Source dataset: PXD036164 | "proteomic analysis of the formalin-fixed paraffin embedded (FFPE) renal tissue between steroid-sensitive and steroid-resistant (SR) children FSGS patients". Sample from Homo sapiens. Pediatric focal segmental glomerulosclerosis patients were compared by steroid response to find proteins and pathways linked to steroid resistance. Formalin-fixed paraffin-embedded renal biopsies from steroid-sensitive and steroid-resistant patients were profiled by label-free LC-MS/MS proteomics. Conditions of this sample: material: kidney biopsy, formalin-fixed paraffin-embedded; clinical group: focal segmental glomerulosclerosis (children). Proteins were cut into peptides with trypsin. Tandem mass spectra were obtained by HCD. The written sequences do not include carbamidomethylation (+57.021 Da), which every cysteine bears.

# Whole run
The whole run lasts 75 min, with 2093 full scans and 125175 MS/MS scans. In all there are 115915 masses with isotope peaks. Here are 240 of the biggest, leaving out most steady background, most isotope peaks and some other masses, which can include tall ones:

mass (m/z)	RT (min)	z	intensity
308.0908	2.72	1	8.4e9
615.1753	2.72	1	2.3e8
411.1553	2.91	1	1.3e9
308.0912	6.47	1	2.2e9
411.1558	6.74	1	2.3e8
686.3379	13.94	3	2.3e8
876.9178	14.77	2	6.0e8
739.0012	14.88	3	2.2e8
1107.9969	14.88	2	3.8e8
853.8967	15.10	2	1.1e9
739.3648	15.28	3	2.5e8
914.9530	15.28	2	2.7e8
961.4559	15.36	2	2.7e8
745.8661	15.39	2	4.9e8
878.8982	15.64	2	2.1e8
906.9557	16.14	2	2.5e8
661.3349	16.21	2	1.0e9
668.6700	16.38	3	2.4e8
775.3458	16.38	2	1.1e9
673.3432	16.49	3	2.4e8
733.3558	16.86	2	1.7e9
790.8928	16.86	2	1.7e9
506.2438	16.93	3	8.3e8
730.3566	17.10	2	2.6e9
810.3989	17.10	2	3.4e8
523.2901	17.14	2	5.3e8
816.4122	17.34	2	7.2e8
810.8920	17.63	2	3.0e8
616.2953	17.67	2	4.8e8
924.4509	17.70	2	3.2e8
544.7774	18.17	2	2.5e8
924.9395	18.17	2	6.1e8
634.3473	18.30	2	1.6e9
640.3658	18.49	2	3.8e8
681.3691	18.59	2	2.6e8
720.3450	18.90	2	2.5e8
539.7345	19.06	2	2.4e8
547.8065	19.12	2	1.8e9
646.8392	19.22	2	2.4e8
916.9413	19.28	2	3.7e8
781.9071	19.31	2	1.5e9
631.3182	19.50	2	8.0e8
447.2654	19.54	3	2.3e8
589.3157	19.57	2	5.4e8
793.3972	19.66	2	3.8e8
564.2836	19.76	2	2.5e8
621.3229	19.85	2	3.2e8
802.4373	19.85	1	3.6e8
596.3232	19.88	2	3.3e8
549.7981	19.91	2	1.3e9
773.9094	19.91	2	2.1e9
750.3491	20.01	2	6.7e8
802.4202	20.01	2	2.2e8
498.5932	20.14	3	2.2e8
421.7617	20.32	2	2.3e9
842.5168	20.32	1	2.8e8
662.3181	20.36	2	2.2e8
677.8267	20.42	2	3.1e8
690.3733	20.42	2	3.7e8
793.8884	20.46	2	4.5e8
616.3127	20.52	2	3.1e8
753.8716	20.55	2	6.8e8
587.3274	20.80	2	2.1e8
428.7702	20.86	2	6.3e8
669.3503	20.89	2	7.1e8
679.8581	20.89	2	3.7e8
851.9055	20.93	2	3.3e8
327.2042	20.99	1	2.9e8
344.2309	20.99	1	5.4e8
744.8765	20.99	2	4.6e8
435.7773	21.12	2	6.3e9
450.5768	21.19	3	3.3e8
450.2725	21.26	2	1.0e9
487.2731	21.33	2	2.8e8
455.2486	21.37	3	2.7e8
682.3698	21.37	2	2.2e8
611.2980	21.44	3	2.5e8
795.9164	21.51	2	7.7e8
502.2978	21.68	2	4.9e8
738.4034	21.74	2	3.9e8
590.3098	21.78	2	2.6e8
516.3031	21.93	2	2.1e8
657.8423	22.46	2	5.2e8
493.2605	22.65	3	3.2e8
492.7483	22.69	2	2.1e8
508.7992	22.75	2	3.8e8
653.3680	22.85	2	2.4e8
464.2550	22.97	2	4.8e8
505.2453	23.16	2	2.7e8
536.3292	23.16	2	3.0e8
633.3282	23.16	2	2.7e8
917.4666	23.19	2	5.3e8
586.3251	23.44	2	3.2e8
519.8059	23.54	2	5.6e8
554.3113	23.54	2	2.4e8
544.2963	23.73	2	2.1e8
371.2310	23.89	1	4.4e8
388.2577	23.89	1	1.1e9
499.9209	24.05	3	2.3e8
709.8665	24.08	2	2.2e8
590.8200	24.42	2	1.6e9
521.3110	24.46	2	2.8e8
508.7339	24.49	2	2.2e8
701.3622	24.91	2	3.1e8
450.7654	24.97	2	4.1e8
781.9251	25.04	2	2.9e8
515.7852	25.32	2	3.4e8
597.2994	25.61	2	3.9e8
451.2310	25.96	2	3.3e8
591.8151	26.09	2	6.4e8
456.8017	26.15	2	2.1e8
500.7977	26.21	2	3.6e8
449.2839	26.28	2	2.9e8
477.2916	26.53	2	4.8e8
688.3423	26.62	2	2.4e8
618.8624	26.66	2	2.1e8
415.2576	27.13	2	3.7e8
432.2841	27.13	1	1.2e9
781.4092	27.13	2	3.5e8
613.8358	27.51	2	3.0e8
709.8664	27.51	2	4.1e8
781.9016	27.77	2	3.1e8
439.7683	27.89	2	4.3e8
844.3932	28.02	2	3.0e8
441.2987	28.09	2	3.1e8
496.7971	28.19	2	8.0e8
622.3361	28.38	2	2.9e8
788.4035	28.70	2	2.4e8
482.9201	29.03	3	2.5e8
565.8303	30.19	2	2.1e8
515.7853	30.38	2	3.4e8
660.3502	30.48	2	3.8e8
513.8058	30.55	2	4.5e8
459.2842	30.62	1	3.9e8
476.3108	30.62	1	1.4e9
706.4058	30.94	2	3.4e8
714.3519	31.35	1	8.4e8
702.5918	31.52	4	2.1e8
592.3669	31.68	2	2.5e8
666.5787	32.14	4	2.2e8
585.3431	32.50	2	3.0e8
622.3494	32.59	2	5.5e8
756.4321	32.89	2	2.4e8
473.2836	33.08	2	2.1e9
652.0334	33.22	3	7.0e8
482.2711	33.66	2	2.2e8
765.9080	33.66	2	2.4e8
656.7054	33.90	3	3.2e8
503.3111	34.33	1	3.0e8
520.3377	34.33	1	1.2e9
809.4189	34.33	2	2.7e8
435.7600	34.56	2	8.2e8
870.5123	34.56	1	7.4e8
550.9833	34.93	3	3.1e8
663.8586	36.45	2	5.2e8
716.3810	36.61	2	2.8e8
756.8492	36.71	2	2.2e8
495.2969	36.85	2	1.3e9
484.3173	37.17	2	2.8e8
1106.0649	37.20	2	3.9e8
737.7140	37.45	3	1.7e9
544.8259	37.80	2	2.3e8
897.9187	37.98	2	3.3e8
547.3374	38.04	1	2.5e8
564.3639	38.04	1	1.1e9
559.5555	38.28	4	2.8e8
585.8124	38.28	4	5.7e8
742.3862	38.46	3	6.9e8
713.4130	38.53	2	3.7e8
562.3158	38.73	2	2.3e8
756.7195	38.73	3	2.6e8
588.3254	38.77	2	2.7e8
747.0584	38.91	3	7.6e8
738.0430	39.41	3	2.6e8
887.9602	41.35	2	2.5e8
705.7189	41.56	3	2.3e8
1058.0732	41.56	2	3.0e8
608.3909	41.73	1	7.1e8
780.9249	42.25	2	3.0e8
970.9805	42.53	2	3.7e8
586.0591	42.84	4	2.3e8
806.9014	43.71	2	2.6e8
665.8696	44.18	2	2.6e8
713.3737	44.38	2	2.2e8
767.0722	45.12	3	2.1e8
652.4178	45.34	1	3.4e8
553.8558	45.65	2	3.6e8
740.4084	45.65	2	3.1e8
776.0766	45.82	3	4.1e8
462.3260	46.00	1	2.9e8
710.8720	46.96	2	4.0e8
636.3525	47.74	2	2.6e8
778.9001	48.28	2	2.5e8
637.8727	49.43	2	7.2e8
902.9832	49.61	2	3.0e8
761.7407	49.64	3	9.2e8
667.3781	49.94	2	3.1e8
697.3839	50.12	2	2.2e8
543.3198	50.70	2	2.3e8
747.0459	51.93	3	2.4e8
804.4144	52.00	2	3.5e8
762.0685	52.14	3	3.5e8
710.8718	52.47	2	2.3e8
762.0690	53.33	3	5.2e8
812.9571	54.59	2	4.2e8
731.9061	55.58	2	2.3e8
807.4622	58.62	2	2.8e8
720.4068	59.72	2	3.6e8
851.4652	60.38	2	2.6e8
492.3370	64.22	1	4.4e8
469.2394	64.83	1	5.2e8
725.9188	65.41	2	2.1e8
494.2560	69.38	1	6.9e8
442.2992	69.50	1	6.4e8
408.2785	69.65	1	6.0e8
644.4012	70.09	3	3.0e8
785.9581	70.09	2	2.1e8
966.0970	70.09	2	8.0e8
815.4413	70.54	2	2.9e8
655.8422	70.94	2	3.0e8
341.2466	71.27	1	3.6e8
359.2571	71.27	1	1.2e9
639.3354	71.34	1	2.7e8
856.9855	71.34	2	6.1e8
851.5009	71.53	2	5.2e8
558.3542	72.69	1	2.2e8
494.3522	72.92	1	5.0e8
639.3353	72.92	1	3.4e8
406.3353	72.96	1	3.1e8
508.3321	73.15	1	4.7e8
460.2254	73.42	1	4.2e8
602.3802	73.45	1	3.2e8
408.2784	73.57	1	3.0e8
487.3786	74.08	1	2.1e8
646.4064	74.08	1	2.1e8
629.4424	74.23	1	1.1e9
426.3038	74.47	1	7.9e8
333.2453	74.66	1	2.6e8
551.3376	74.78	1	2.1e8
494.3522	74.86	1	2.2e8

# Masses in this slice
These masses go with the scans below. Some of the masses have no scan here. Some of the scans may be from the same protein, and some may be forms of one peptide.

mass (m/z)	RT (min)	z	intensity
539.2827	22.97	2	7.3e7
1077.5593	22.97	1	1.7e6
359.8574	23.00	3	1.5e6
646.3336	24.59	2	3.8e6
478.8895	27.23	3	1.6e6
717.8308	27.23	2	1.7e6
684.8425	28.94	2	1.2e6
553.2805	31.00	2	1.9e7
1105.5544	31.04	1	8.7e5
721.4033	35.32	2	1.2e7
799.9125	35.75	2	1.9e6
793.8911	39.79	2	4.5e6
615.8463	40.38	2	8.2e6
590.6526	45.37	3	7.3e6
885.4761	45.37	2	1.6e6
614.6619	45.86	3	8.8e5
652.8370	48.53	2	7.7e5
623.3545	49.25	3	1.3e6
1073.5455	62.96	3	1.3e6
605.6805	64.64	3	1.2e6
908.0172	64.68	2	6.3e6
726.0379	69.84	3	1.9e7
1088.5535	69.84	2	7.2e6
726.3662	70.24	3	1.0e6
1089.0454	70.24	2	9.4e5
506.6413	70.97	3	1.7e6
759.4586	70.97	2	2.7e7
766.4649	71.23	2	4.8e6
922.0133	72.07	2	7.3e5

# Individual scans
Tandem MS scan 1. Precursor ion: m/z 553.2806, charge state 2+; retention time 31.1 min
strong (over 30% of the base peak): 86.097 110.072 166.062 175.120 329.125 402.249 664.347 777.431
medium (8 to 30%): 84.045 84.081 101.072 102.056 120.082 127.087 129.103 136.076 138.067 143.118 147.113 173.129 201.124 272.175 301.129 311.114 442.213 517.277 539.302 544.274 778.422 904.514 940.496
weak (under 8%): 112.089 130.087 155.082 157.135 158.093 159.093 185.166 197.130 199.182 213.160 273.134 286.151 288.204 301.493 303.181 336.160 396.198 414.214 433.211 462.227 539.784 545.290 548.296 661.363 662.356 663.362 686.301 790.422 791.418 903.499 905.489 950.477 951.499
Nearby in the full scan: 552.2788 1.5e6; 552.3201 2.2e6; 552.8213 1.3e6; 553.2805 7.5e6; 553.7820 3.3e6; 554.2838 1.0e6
Labelled peaks:
| m/z | ion |
|---|---|
| 175.120 | y1 |
| 303.181 | y2 |
| 402.249 | y3 |
| 517.277 | y4 |
| 664.347 | y5 |
| 777.431 | y6 |
| 940.496 | y7 |
| 166.062 | b1 |
| 329.125 | b2 |
| 442.213 | b3 |
| 158.093 | y1-NH3 |
| 286.151 | y2-NH3 |
| 311.114 | b2-H2O |
| 686.301 | b5-H2O |
| 138.067 | a1 |
| 301.129 | a2 |
| 414.214 | a3 |
| 544.274 | parent-H2O 2+ |
| 84.045 | immonium Q-NH3 |
| 86.097 | immonium L/I |
| 101.072 | immonium Q |
| 110.072 | immonium H |
| 112.089 | immonium R-NH3 |
| 120.082 | immonium F |
| 136.076 | immonium Y |
Assignment: [Formyl]-HYLFDVQR
Assignment confidence: 0.90
Other candidates: nothing close
Source protein: ATP synthase peripheral stalk subunit b, mitochondrial (ATP5PB, P24539)

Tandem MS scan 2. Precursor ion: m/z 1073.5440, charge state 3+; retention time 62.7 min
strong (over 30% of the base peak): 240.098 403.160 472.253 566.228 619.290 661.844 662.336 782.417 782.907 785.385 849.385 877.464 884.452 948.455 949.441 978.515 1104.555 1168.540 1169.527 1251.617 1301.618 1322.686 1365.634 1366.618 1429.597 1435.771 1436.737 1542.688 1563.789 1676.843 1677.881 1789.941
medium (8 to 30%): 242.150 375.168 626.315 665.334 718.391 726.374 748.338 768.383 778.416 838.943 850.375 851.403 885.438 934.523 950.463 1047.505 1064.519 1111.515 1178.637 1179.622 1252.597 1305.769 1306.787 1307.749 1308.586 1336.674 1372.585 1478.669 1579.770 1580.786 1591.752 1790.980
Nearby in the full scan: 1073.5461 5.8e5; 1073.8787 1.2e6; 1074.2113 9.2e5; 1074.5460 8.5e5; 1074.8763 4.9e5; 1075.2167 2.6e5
Labelled peaks:
| m/z | ion |
|---|---|
| 472.253 | y4 |
| 619.290 | y5 |
| 748.338 | y6 |
| 849.385 | y7 |
| 948.455 | y8 |
| 1111.515 | y9 |
| 1168.540 | y10 |
| 1372.585 | y12 |
| 1429.597 | y13 |
| 1542.688 | y14 |
| 1252.597 | y23 2+ |
| 1251.617 | b13 |
| 626.315 | b13 2+ |
| 1322.686 | b14 |
| 661.844 | b14 2+ |
| 1435.771 | b15 |
| 718.391 | b15 2+ |
| 1563.789 | b16 |
| 782.417 | b16 2+ |
| 838.943 | b17 2+ |
| 785.385 | y7-CH4SO |
| 884.452 | y8-CH4SO |
| 768.383 | b9-H2O |
| 1365.634 | b27-NH3 2+ |
| 242.150 | internal-IQ |
Assignment: LAASEAATAISHQAIQILGGM[Oxidation]GYVTEM[Oxidation]PAER
Assignment confidence: 0.99
Other candidates: nothing close
Source protein: Short-chain specific acyl-CoA dehydrogenase, mitochondrial (ACADS, P16219)

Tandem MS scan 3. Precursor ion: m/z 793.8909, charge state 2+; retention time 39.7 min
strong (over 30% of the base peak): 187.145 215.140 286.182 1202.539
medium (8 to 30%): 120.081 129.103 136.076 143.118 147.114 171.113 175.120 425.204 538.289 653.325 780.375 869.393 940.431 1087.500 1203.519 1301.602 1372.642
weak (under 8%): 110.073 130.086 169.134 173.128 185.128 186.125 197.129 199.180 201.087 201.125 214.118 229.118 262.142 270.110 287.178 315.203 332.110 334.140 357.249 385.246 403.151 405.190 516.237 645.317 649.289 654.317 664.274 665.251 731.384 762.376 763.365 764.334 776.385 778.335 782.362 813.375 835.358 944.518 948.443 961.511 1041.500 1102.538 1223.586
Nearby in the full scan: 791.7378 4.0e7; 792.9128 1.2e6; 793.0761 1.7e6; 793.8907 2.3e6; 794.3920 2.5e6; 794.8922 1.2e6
Labelled peaks:
| m/z | ion |
|---|---|
| 147.114 | y1 |
| 262.142 | y2 |
| 425.204 | y3 |
| 538.289 | y4 |
| 653.325 | y5 |
| 782.362 | y6 |
| 869.393 | y7 |
| 940.431 | y8 |
| 1087.500 | y9 |
| 1202.539 | y10 |
| 1301.602 | y11 |
| 1372.642 | y12 |
| 215.140 | b2 |
| 286.182 | b3 |
| 385.246 | b4 |
| 129.103 | y1-H2O |
| 130.086 | y1-NH3 |
| 197.129 | b2-H2O |
| 187.145 | a2 |
| 357.249 | a4 |
| 143.118 | internal-AV-CO |
| 171.113 | internal-AV |
| 185.128 | internal-IA |
| 201.125 | internal-DI-CO |
| 229.118 | internal-DI |
| 332.110 | internal-SED |
| 334.140 | internal-DFA |
| 403.151 | internal-ASED |
| 120.081 | immonium F |
| 136.076 | immonium Y |
Assignment: TIAVDFASEDIYDK
Assignment confidence: 0.99
Other candidates: nothing close
Source protein: Very-long-chain 3-oxoacyl-CoA reductase (HSD17B12, Q53GQ0)

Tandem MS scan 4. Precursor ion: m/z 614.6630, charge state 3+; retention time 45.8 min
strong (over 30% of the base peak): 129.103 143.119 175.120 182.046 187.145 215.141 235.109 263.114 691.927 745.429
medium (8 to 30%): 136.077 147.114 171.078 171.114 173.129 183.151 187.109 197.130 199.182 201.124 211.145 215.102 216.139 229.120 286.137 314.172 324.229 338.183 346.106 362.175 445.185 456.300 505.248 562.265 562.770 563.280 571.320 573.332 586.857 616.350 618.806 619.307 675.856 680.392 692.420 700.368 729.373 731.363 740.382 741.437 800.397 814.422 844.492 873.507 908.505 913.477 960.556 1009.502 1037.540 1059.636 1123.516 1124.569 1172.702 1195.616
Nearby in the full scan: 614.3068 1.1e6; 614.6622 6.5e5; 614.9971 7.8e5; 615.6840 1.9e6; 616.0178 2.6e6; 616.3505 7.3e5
Labelled peaks: -
Assignment: no confident match

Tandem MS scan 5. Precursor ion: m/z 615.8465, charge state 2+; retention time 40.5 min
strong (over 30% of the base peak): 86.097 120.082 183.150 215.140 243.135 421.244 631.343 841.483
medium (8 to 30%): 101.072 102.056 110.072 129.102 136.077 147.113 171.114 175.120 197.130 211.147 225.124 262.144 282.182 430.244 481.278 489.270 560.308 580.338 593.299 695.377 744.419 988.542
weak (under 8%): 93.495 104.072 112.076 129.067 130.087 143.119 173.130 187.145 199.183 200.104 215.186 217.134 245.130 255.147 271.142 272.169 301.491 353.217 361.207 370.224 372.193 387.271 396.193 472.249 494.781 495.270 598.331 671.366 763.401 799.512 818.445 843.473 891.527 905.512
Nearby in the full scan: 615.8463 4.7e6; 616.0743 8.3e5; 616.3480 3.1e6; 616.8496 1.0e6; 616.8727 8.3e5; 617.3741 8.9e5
Labelled peaks:
| m/z | ion |
|---|---|
| 147.113 | y1 |
| 262.144 | y2 |
| 361.207 | y3 |
| 489.270 | y4 |
| 560.308 | y5 |
| 631.343 | y6 |
| 744.419 | y7 |
| 841.483 | y8 |
| 421.244 | y8 2+ |
| 988.542 | y9 |
| 494.781 | y9 2+ |
| 243.135 | b2 |
| 671.366 | b6 |
| 129.102 | y1-H2O |
| 130.087 | y1-NH3 |
| 472.249 | y4-NH3 |
| 225.124 | b2-H2O |
| 372.193 | b3-H2O |
| 102.056 | a1 |
| 215.140 | a2 |
| 183.150 | internal-PI-CO |
| 200.104 | internal-AQ |
| 211.147 | internal-PI |
| 217.134 | internal-FP-CO |
| 245.130 | internal-FP |
| 271.142 | internal-AAQ |
| 282.182 | internal-PIA |
| 353.217 | internal-PIAA |
| 481.278 | internal-PIAAQ |
| 86.097 | immonium L/I |
| 101.072 | immonium Q |
| 120.082 | immonium F |
Assignment: ELFPIAAQVDK
Assignment confidence: 0.99
Other candidates: nothing close
Source protein: Short-chain specific acyl-CoA dehydrogenase, mitochondrial (ACADS, P16219)

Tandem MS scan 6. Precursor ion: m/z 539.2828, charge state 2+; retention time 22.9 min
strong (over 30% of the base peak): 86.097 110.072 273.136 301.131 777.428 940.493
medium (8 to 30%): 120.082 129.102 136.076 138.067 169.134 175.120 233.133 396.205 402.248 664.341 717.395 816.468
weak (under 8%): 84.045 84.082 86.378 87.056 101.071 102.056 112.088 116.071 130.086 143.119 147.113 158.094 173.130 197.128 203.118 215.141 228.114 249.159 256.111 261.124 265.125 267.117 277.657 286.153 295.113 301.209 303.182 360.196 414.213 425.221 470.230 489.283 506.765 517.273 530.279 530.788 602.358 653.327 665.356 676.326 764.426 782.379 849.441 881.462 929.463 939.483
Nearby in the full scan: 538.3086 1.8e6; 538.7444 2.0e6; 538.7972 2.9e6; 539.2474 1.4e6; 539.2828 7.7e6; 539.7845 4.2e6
Against scan 1, this peptide measures about 28.00 Da lighter. Recurring here: scan 1's y1, y2, y3, y4, y5, y6 and y7. Moved by the same mass: that scan's b2 to 301.131, b3 to 414.213.
Labelled peaks:
| m/z | ion |
|---|---|
| 175.120 | y1 |
| 303.182 | y2 |
| 402.248 | y3 |
| 517.273 | y4 |
| 664.341 | y5 |
| 777.428 | y6 |
| 940.493 | y7 |
| 301.131 | b2 |
| 414.213 | b3 |
| 158.094 | y1-NH3 |
| 286.153 | y2-NH3 |
| 396.205 | b3-H2O |
| 273.136 | a2 |
| 530.279 | parent-H2O 2+ |
| 84.045 | immonium Q-NH3 |
| 86.097 | immonium L/I |
| 101.071 | immonium Q |
| 110.072 | immonium H |
| 112.088 | immonium R-NH3 |
| 120.082 | immonium F |
| 136.076 | immonium Y |
Assignment: HYLFDVQR
Assignment confidence: 0.99
Other candidates: nothing close
Source protein: ATP synthase peripheral stalk subunit b, mitochondrial (ATP5PB, P24539)

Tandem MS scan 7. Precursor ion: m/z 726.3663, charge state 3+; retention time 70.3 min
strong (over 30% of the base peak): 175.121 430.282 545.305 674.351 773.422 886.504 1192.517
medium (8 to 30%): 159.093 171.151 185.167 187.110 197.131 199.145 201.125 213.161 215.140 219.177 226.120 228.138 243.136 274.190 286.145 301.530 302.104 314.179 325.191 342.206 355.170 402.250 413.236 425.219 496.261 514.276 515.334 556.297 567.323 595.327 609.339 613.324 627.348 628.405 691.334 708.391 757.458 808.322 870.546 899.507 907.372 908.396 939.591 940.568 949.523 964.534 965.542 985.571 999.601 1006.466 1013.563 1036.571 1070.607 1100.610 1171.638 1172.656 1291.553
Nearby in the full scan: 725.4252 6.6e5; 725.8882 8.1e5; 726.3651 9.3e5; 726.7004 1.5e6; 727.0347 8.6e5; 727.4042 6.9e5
Labelled peaks:
| m/z | ion |
|---|---|
| 175.121 | y1 |
| 274.190 | y2 |
| 430.282 | y4 |
| 545.305 | y5 |
| 674.351 | y6 |
| 773.422 | y7 |
| 886.504 | y8 |
| 985.571 | y9 |
| 1100.610 | y10 |
| 1171.638 | y11 |
| 199.145 | b2 |
| 907.372 | b8 |
| 1192.517 | b11 |
| 1291.553 | b12 |
| 627.348 | y12-NH3 2+ |
| 171.151 | a2 |
| 185.167 | internal-VL-CO |
| 213.161 | internal-VL |
| 342.206 | internal-LVE |
Assignment: VVN[Deamidated]DDFSEVADVLVEDGVVR
Assignment confidence: 0.90
Other candidates: nothing close
Source protein: Dihydropyrimidinase (DPYS, Q14117)

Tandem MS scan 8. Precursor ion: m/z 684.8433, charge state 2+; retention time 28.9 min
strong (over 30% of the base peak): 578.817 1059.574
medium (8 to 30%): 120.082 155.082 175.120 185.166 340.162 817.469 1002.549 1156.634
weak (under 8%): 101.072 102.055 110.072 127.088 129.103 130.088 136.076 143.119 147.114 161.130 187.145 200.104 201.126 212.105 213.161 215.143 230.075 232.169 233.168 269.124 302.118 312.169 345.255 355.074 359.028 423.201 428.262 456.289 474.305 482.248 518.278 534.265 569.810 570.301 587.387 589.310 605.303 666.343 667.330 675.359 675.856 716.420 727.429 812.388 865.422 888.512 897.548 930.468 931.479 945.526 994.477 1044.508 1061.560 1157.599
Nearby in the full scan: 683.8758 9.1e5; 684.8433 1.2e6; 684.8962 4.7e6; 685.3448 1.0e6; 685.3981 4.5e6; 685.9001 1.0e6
Labelled peaks:
| m/z | ion |
|---|---|
| 175.120 | y1 |
| 518.278 | y4 |
| 589.310 | y5 |
| 865.422 | y7 |
| 994.477 | y8 |
| 1157.599 | y10-CH4SO |
| 233.168 | a2 |
| 102.055 | immonium E |
| 120.082 | immonium F |
Assignment: FLNEM[Dioxidation]IAPVM[Oxidation]R
Assignment confidence: 0.35
Other candidates: FLNEM[Dioxidation]IAP[Oxidation]VMR (0.05)
The doubt is over which residue is modified.
Source protein: Prenylcysteine oxidase 1 (PCYOX1, Q9UHG3), if the peptide is right

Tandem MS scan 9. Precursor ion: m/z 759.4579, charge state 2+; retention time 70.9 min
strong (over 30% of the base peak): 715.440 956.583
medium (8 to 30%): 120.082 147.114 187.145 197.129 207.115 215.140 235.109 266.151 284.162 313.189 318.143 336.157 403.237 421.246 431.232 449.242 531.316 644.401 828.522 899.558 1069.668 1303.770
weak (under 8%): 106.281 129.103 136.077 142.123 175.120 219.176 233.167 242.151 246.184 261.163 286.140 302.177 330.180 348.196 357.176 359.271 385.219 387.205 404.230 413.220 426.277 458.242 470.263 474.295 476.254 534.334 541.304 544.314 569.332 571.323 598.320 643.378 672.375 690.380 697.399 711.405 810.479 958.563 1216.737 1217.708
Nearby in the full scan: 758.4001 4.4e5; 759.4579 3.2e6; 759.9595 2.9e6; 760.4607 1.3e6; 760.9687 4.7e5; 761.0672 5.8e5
Labelled peaks:
| m/z | ion |
|---|---|
| 147.114 | y1 |
| 246.184 | y2 |
| 359.271 | y3 |
| 474.295 | y4 |
| 531.316 | y5 |
| 644.401 | y6 |
| 715.440 | y7 |
| 828.522 | y8 |
| 899.558 | y9 |
| 956.583 | y10 |
| 1069.668 | y11 |
| 1216.737 | y12 |
| 1303.770 | y13 |
| 215.140 | b2 |
| 449.242 | b4 |
| 690.380 | b7 |
| 129.103 | y1-H2O |
| 643.378 | y13-H2O 2+ |
| 197.129 | b2-H2O |
| 284.162 | b3-H2O |
| 431.232 | b4-H2O |
| 544.314 | b5-H2O |
| 672.375 | b7-H2O |
| 187.145 | a2 |
| 421.246 | a4 |
| 207.115 | internal-SF-CO |
| 233.167 | internal-FI-CO |
| 235.109 | internal-SF |
| 242.151 | internal-IGA |
| 261.163 | internal-FI |
| 286.140 | internal-IGD |
| 313.189 | internal-GAIA |
| 336.157 | internal-TSF |
| 348.196 | internal-SFI |
| 357.176 | internal-AIGD |
| 120.082 | immonium F |
Assignment: LTSFIGAIAIGDLVK
Assignment confidence: 0.99
Other candidates: nothing close
Source protein: T-complex protein 1 subunit beta (CCT2, P78371)

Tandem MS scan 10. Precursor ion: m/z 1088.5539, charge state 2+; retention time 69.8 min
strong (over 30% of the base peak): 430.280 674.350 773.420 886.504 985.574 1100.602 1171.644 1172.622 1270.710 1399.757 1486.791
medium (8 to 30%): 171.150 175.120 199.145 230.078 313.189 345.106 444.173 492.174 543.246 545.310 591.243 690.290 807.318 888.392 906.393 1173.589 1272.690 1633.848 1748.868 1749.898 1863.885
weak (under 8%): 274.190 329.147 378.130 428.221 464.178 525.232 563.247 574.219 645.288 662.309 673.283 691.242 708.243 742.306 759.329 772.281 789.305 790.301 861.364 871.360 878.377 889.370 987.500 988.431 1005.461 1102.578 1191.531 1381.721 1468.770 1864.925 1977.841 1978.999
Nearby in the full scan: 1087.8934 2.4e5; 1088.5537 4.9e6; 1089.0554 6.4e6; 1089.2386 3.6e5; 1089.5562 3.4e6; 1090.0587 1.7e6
Compared with scan 7, this peptide measures about 0.98 Da lighter. Shared peaks include that scan's y4, y5, y6, y7, y8, y9, y10 and y11. Moved by the same mass: that scan's b8 to 906.393, b11 to 1191.531.
Labelled peaks:
| m/z | ion |
|---|---|
| 175.120 | y1 |
| 274.190 | y2 |
| 430.280 | y4 |
| 545.310 | y5 |
| 674.350 | y6 |
| 773.420 | y7 |
| 886.504 | y8 |
| 985.574 | y9 |
| 1100.602 | y10 |
| 1171.644 | y11 |
| 1270.710 | y12 |
| 1399.757 | y13 |
| 1486.791 | y14 |
| 1633.848 | y15 |
| 1748.868 | y16 |
| 199.145 | b2 |
| 313.189 | b3 |
| 428.221 | b4 |
| 543.246 | b5 |
| 906.393 | b8 |
| 1005.461 | b9 |
| 1191.531 | b11 |
| 1468.770 | y14-H2O |
| 525.232 | b5-H2O |
| 673.283 | b6-NH3 |
| 759.329 | b7-H2O |
| 889.370 | b8-NH3 |
| 988.431 | b9-NH3 |
| 171.150 | a2 |
| 230.078 | internal-ND |
| 329.147 | internal-VND |
| 345.106 | internal-NDD |
| 378.130 | internal-DDF |
| 444.173 | internal-VNDD |
| 492.174 | internal-NDDF |
Assignment: VVNDDFSEVADVLVEDGVVR
Assignment confidence: 0.99
Other candidates: nothing close
Source protein: Dihydropyrimidinase (DPYS, Q14117)

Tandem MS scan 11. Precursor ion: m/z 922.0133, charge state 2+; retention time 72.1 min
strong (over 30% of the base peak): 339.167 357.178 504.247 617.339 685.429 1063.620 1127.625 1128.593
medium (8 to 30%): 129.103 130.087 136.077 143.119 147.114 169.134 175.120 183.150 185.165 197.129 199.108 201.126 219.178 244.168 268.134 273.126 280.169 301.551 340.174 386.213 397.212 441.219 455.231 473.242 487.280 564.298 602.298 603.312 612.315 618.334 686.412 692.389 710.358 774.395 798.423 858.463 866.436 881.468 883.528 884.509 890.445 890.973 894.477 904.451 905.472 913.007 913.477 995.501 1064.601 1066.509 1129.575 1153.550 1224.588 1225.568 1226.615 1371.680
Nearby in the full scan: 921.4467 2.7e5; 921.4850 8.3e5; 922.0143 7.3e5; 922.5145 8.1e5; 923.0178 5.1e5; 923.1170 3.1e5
Labelled peaks:
| m/z | ion |
|---|---|
| 147.114 | y1 |
| 685.429 | y7 |
| 883.528 | y9 |
| 1127.625 | y11 |
| 199.108 | b2 |
| 357.178 | b4 |
| 504.247 | b5 |
| 617.339 | b6 |
| 129.103 | y1-H2O |
| 130.087 | y1-NH3 |
| 1063.620 | y11-CH4SO |
| 268.134 | b3-H2O |
| 339.167 | b4-H2O |
| 913.007 | parent-H2O 2+ |
| 169.134 | internal-VP-CO |
| 197.129 | internal-VP |
| 201.126 | internal-IS |
| 441.219 | internal-VPM[Oxidation]P |
Assignment: [Formyl]-GISAFLVPM[Oxidation]PTPGLTLGK
Assignment confidence: 0.35
Other candidates: [Formyl]-GISAFLVP[Oxidation]MPTPGLTLGK (0.05)
The doubt is over which residue is modified.
Source protein: Short-chain specific acyl-CoA dehydrogenase, mitochondrial (ACADS, P16219), if the peptide is right

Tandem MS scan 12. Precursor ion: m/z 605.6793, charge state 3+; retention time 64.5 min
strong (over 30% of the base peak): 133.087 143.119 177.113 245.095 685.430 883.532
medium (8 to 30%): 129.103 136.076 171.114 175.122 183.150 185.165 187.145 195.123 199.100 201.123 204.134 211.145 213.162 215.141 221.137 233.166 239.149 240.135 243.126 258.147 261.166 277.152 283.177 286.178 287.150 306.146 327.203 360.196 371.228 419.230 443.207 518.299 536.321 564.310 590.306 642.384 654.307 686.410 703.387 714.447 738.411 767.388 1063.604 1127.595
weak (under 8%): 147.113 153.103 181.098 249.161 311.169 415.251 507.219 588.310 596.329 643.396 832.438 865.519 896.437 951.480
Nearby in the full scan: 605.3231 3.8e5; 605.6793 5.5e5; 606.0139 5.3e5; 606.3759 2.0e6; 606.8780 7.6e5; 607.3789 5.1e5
Labelled peaks:
| m/z | ion |
|---|---|
| 147.113 | y1 |
| 204.134 | y2 |
| 685.430 | y7 |
| 883.532 | y9 |
| 1127.595 | y11 |
| 564.310 | y11 2+ |
| 171.114 | b2 |
| 258.147 | b3 |
| 129.103 | y1-H2O |
| 201.123 | y4-NH3 2+ |
| 286.178 | y6-NH3 2+ |
| 865.519 | y9-H2O |
| 153.103 | b2-H2O |
| 240.135 | b3-H2O |
| 311.169 | b4-H2O |
| 143.119 | a2 |
| 306.146 | internal-SAF |
| 419.230 | internal-ISAF |
Assignment: GISAFLVPM[Oxidation]PTPGLTLGK
Assignment confidence: 0.90
Other candidates: nothing close
Source protein: Short-chain specific acyl-CoA dehydrogenase, mitochondrial (ACADS, P16219)

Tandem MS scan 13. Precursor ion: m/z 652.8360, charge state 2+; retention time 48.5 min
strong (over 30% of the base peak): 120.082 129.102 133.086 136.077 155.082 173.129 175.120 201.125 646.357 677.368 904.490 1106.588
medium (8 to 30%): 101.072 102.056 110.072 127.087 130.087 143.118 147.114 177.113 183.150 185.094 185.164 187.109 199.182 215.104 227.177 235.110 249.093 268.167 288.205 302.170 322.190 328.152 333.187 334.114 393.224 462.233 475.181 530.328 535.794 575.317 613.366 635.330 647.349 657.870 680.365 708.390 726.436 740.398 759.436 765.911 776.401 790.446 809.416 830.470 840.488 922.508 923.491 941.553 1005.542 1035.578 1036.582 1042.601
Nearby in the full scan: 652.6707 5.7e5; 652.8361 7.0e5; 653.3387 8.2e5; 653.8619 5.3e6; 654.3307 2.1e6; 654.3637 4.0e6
Labelled peaks:
| m/z | ion |
|---|---|
| 175.120 | y1 |
| 333.187 | y3 |
| 462.233 | y4 |
| 575.317 | y5 |
| 646.357 | y6 |
| 759.436 | y7 |
| 830.470 | y8 |
| 328.152 | b3 |
| 475.181 | b4 |
| 102.056 | immonium E |
Assignment: [Formyl]-LADM[Oxidation]ALALESAR
Assignment confidence: 0.90
Other candidates: nothing close
Source protein: Short-chain specific acyl-CoA dehydrogenase, mitochondrial (ACADS, P16219)

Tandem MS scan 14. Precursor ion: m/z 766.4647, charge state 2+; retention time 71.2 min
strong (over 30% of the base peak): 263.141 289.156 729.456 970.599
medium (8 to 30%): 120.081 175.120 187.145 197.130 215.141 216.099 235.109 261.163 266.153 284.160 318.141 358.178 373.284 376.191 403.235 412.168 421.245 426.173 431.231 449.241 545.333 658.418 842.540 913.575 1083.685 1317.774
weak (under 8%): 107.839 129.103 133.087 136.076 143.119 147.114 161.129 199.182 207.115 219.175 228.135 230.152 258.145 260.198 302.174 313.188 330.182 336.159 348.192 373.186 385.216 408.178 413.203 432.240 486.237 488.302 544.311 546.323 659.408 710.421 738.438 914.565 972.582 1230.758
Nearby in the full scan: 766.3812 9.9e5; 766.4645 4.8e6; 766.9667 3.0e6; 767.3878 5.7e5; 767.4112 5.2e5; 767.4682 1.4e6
Labelled peaks: -
Assignment: no reliable match

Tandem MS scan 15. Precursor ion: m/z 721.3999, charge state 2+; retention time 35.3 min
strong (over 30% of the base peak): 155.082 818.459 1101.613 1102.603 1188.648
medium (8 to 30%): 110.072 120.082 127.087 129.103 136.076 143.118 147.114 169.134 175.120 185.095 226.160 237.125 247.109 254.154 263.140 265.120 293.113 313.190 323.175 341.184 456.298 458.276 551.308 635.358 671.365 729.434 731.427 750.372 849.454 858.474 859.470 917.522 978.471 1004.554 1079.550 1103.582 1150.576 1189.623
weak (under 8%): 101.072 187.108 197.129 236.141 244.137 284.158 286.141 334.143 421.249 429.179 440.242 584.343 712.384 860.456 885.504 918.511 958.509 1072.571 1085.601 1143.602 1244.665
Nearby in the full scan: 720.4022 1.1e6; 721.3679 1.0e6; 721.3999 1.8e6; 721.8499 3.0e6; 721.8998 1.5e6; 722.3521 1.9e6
Labelled peaks:
| m/z | ion |
|---|---|
| 175.120 | y1 |
| 456.298 | y4 |
| 731.427 | y6 |
| 818.459 | y7 |
| 917.522 | y8 |
| 1004.554 | y9 |
| 1101.613 | y10 |
| 551.308 | y10 2+ |
| 1188.648 | y11 |
| 155.082 | b2 |
| 254.154 | b3 |
| 341.184 | b4 |
| 635.358 | y12-H2O 2+ |
| 236.141 | b3-H2O |
| 323.175 | b4-H2O |
| 127.087 | a2 |
| 226.160 | a3 |
| 313.190 | a4 |
| 712.384 | parent-H2O 2+ |
| 169.134 | internal-PV-CO |
| 185.095 | internal-SP |
| 187.108 | internal-VS |
| 197.129 | internal-PV |
| 101.072 | immonium Q |
| 120.082 | immonium F |
Assignment: GPVSPSVSFQPLAR
Assignment confidence: 0.99
Other candidates: nothing close
Source protein: Mitochondrial antiviral-signaling protein (MAVS, Q7Z434)

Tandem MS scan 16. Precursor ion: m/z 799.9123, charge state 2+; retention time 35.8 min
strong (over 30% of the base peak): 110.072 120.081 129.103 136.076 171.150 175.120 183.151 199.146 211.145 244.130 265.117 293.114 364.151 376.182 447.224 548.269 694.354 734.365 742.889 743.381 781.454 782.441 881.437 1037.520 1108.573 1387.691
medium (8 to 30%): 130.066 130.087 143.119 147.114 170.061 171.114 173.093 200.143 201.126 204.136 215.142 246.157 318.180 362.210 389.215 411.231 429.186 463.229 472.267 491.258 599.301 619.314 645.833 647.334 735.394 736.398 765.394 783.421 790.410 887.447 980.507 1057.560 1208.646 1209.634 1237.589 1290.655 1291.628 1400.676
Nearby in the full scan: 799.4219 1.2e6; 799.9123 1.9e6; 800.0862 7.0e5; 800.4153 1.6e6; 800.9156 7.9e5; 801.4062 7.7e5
Labelled peaks:
| m/z | ion |
|---|---|
| 147.114 | y1 |
| 204.136 | y2 |
| 376.182 | y4 |
| 447.224 | y5 |
| 548.269 | y6 |
| 647.334 | y7 |
| 734.365 | y8 |
| 881.437 | y9 |
| 980.507 | y10 |
| 1037.520 | y11 |
| 1108.573 | y12 |
| 1237.589 | y13 |
| 1400.676 | y14 |
| 199.146 | b2 |
| 362.210 | b3 |
| 491.258 | b4 |
| 619.314 | b6 |
| 129.103 | y1-H2O |
| 130.087 | y1-NH3 |
| 171.150 | a2 |
| 364.151 | internal-YEA |
| 120.081 | immonium F |
| 136.076 | immonium Y |
Assignment: VVYEAGVFSVTAGDGK
Assignment confidence: 0.99
Other candidates: nothing close
Source protein: Dihydropyrimidinase (DPYS, Q14117)

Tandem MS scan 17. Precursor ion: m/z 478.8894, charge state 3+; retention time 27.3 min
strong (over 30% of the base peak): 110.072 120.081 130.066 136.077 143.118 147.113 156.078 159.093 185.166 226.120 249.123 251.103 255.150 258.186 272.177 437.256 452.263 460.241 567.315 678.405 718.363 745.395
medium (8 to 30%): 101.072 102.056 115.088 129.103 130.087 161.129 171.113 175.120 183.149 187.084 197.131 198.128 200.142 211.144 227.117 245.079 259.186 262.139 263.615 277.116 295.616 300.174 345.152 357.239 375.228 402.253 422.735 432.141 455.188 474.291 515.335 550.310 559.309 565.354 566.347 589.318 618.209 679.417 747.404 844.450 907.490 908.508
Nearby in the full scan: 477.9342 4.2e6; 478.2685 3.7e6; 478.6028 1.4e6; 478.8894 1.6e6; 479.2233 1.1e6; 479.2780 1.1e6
Labelled peaks:
| m/z | ion |
|---|---|
| 147.113 | y1 |
| 262.139 | y2 |
| 375.228 | y3 |
| 474.291 | y4 |
| 589.318 | y5 |
| 718.363 | y6 |
| 432.141 | b3 |
| 618.209 | b4 |
| 129.103 | y1-H2O |
| 130.087 | y1-NH3 |
| 102.056 | immonium E |
| 110.072 | immonium H |
| 159.093 | immonium W |
Assignment: M[Oxidation]HM[Oxidation]WVEDVLDK
Assignment confidence: 0.99
Other candidates: nothing close
Source protein: Prenylcysteine oxidase 1 (PCYOX1, Q9UHG3)

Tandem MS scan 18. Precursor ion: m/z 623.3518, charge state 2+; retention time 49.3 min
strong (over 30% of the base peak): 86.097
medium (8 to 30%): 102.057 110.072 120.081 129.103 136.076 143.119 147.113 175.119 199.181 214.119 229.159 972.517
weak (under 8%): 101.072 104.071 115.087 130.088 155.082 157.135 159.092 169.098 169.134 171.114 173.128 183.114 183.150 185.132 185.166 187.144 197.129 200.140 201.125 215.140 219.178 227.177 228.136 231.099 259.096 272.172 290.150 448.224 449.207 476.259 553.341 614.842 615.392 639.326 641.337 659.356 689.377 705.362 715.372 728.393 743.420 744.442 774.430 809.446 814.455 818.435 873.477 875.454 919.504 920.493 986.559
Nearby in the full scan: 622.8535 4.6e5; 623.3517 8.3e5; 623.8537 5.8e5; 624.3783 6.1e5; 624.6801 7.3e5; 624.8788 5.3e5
Labelled peaks:
| m/z | ion |
|---|---|
| 147.113 | y1 |
| 448.224 | y3 |
| 705.362 | y6 |
| 818.435 | y7 |
| 919.504 | y8 |
| 214.119 | b2 |
| 129.103 | y1-H2O |
| 130.088 | y1-NH3 |
| 614.842 | parent-NH3 2+ |
| 86.097 | immonium L/I |
| 159.092 | immonium W |
Assignment: VNLTLGSIWDK
Assignment confidence: 0.85
Other candidates: nothing close
Source protein: Isoform 2 of Neutral alpha-glucosidase AB (GANAB, Q14697-2)

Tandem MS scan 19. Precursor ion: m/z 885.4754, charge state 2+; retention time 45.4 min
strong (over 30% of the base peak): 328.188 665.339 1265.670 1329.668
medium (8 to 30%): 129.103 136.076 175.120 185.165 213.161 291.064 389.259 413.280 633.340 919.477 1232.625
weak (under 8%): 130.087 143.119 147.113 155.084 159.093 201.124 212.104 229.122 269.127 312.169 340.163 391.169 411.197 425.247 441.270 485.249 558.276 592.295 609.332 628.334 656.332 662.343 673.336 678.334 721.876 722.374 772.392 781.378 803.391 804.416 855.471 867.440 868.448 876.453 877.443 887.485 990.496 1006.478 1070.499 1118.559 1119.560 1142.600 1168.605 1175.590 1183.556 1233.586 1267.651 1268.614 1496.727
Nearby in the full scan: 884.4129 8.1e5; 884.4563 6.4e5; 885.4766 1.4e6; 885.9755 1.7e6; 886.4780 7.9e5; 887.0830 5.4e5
Labelled peaks:
| m/z | ion |
|---|---|
| 147.113 | y1 |
| 673.336 | y5 |
| 772.392 | y6 |
| 919.477 | y7 |
| 990.496 | y8 |
| 1118.559 | y10 |
| 1175.590 | y11 |
| 1232.625 | y12 |
| 1329.668 | y13 |
| 665.339 | y13 2+ |
| 721.876 | y14 2+ |
| 213.161 | b2 |
| 328.188 | b3 |
| 441.270 | b4 |
| 129.103 | y1-H2O |
| 130.087 | y1-NH3 |
| 855.471 | y7-CH4SO |
| 1265.670 | y13-CH4SO |
| 633.340 | y13-CH4SO 2+ |
| 656.332 | y13-H2O 2+ |
| 185.165 | a2 |
| 876.453 | parent-H2O 2+ |
| 155.084 | internal-PG |
| 212.104 | internal-PGG |
| 269.127 | internal-PGGG |
| 340.163 | internal-PGGGA |
| 411.197 | internal-PGGGAA |
| 722.374 | y14 2+ iso1 |
Assignment: VIDLPGGGAAFVM[Oxidation]EHLK
Assignment confidence: 0.99
Other candidates: nothing close
Source protein: Fructosamine-3-kinase (FN3K, Q9H479)

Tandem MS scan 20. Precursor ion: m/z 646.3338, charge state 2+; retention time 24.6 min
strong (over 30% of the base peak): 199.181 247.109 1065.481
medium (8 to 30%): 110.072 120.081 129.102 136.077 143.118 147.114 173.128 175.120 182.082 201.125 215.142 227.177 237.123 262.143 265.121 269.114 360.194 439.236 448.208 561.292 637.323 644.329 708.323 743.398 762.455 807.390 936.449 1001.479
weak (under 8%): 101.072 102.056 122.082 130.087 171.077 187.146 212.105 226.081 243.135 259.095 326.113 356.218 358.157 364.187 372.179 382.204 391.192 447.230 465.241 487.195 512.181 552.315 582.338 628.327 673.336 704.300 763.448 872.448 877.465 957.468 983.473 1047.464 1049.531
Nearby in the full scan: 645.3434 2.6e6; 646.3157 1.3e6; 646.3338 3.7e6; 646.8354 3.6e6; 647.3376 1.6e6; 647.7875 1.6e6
Labelled peaks:
| m/z | ion |
|---|---|
| 147.114 | y1 |
| 262.143 | y2 |
| 391.192 | y3 |
| 448.208 | y4 |
| 561.292 | y5 |
| 708.323 | y6 |
| 807.390 | y7 |
| 936.449 | y8 |
| 1065.481 | y9 |
| 227.177 | b2 |
| 356.218 | b3 |
| 129.102 | y1-H2O |
| 130.087 | y1-NH3 |
| 644.329 | y6-CH4SO |
| 743.398 | y7-CH4SO |
| 872.448 | y8-CH4SO |
| 1001.479 | y9-CH4SO |
| 1047.464 | y9-H2O |
| 199.181 | a2 |
| 637.323 | parent-H2O 2+ |
| 372.179 | internal-IEE |
| 102.056 | immonium E |
Assignment: LIEEVM[Oxidation]IGEDK
Assignment confidence: 0.99
Other candidates: nothing close
Source protein: T-complex protein 1 subunit beta (CCT2, P78371)

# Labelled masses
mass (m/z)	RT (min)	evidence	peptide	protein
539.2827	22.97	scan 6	HYLFDVQR	ATP5PB
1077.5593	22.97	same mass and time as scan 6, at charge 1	HYLFDVQR	ATP5PB
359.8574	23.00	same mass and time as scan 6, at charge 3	HYLFDVQR	ATP5PB
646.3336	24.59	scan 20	LIEEVM[Oxidation]IGEDK	CCT2
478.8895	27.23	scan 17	M[Oxidation]HM[Oxidation]WVEDVLDK	PCYOX1
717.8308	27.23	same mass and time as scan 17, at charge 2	M[Oxidation]HM[Oxidation]WVEDVLDK	PCYOX1
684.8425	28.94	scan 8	FLNEM[Dioxidation]IAPVM[Oxidation]R (only a guess)	PCYOX1, if the peptide is right
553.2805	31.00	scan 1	[Formyl]-HYLFDVQR	ATP5PB
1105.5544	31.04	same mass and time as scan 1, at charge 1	[Formyl]-HYLFDVQR	ATP5PB
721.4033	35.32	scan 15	GPVSPSVSFQPLAR	MAVS
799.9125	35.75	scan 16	VVYEAGVFSVTAGDGK	DPYS
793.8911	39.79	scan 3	TIAVDFASEDIYDK	HSD17B12
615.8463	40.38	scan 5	ELFPIAAQVDK	ACADS
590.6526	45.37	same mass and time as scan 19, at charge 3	VIDLPGGGAAFVM[Oxidation]EHLK	FN3K
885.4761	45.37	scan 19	VIDLPGGGAAFVM[Oxidation]EHLK	FN3K
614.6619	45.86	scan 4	not assigned	-
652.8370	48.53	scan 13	[Formyl]-LADM[Oxidation]ALALESAR	ACADS
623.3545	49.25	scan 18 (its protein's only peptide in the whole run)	VNLTLGSIWDK	GANAB (rests on one peptide)
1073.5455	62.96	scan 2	LAASEAATAISHQAIQILGGM[Oxidation]GYVTEM[Oxidation]PAER	ACADS
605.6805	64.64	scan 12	GISAFLVPM[Oxidation]PTPGLTLGK	ACADS
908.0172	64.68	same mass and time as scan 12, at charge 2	GISAFLVPM[Oxidation]PTPGLTLGK	ACADS
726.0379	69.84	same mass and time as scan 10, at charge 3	VVNDDFSEVADVLVEDGVVR	DPYS
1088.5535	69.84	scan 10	VVNDDFSEVADVLVEDGVVR	DPYS
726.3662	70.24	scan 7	VVN[Deamidated]DDFSEVADVLVEDGVVR	DPYS
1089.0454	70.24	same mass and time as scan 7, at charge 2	VVN[Deamidated]DDFSEVADVLVEDGVVR	DPYS
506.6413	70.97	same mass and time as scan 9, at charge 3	LTSFIGAIAIGDLVK	CCT2
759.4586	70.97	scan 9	LTSFIGAIAIGDLVK	CCT2
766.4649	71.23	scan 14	not assigned	-
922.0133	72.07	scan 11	[Formyl]-GISAFLVPM[Oxidation]PTPGLTLGK (only a guess)	ACADS, if the peptide is right

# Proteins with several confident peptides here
- Scans 2, 5, 12 and 13: 4 peptides of Short-chain specific acyl-CoA dehydrogenase, mitochondrial (ACADS, P16219). These scans cover residues 52-62, 209-226, 314-325 and 350-380 of its 412 residues. Scan 11 may belong here too.
- Scans 7, 10 and 16: 2 peptides of Dihydropyrimidinase (DPYS, Q14117). These scans cover residues 14-33 and 446-461 of its 519 residues.
- Scans 9 and 20: 2 peptides of T-complex protein 1 subunit beta (CCT2, P78371). These scans cover residues 26-40 and 348-358 of its 535 residues.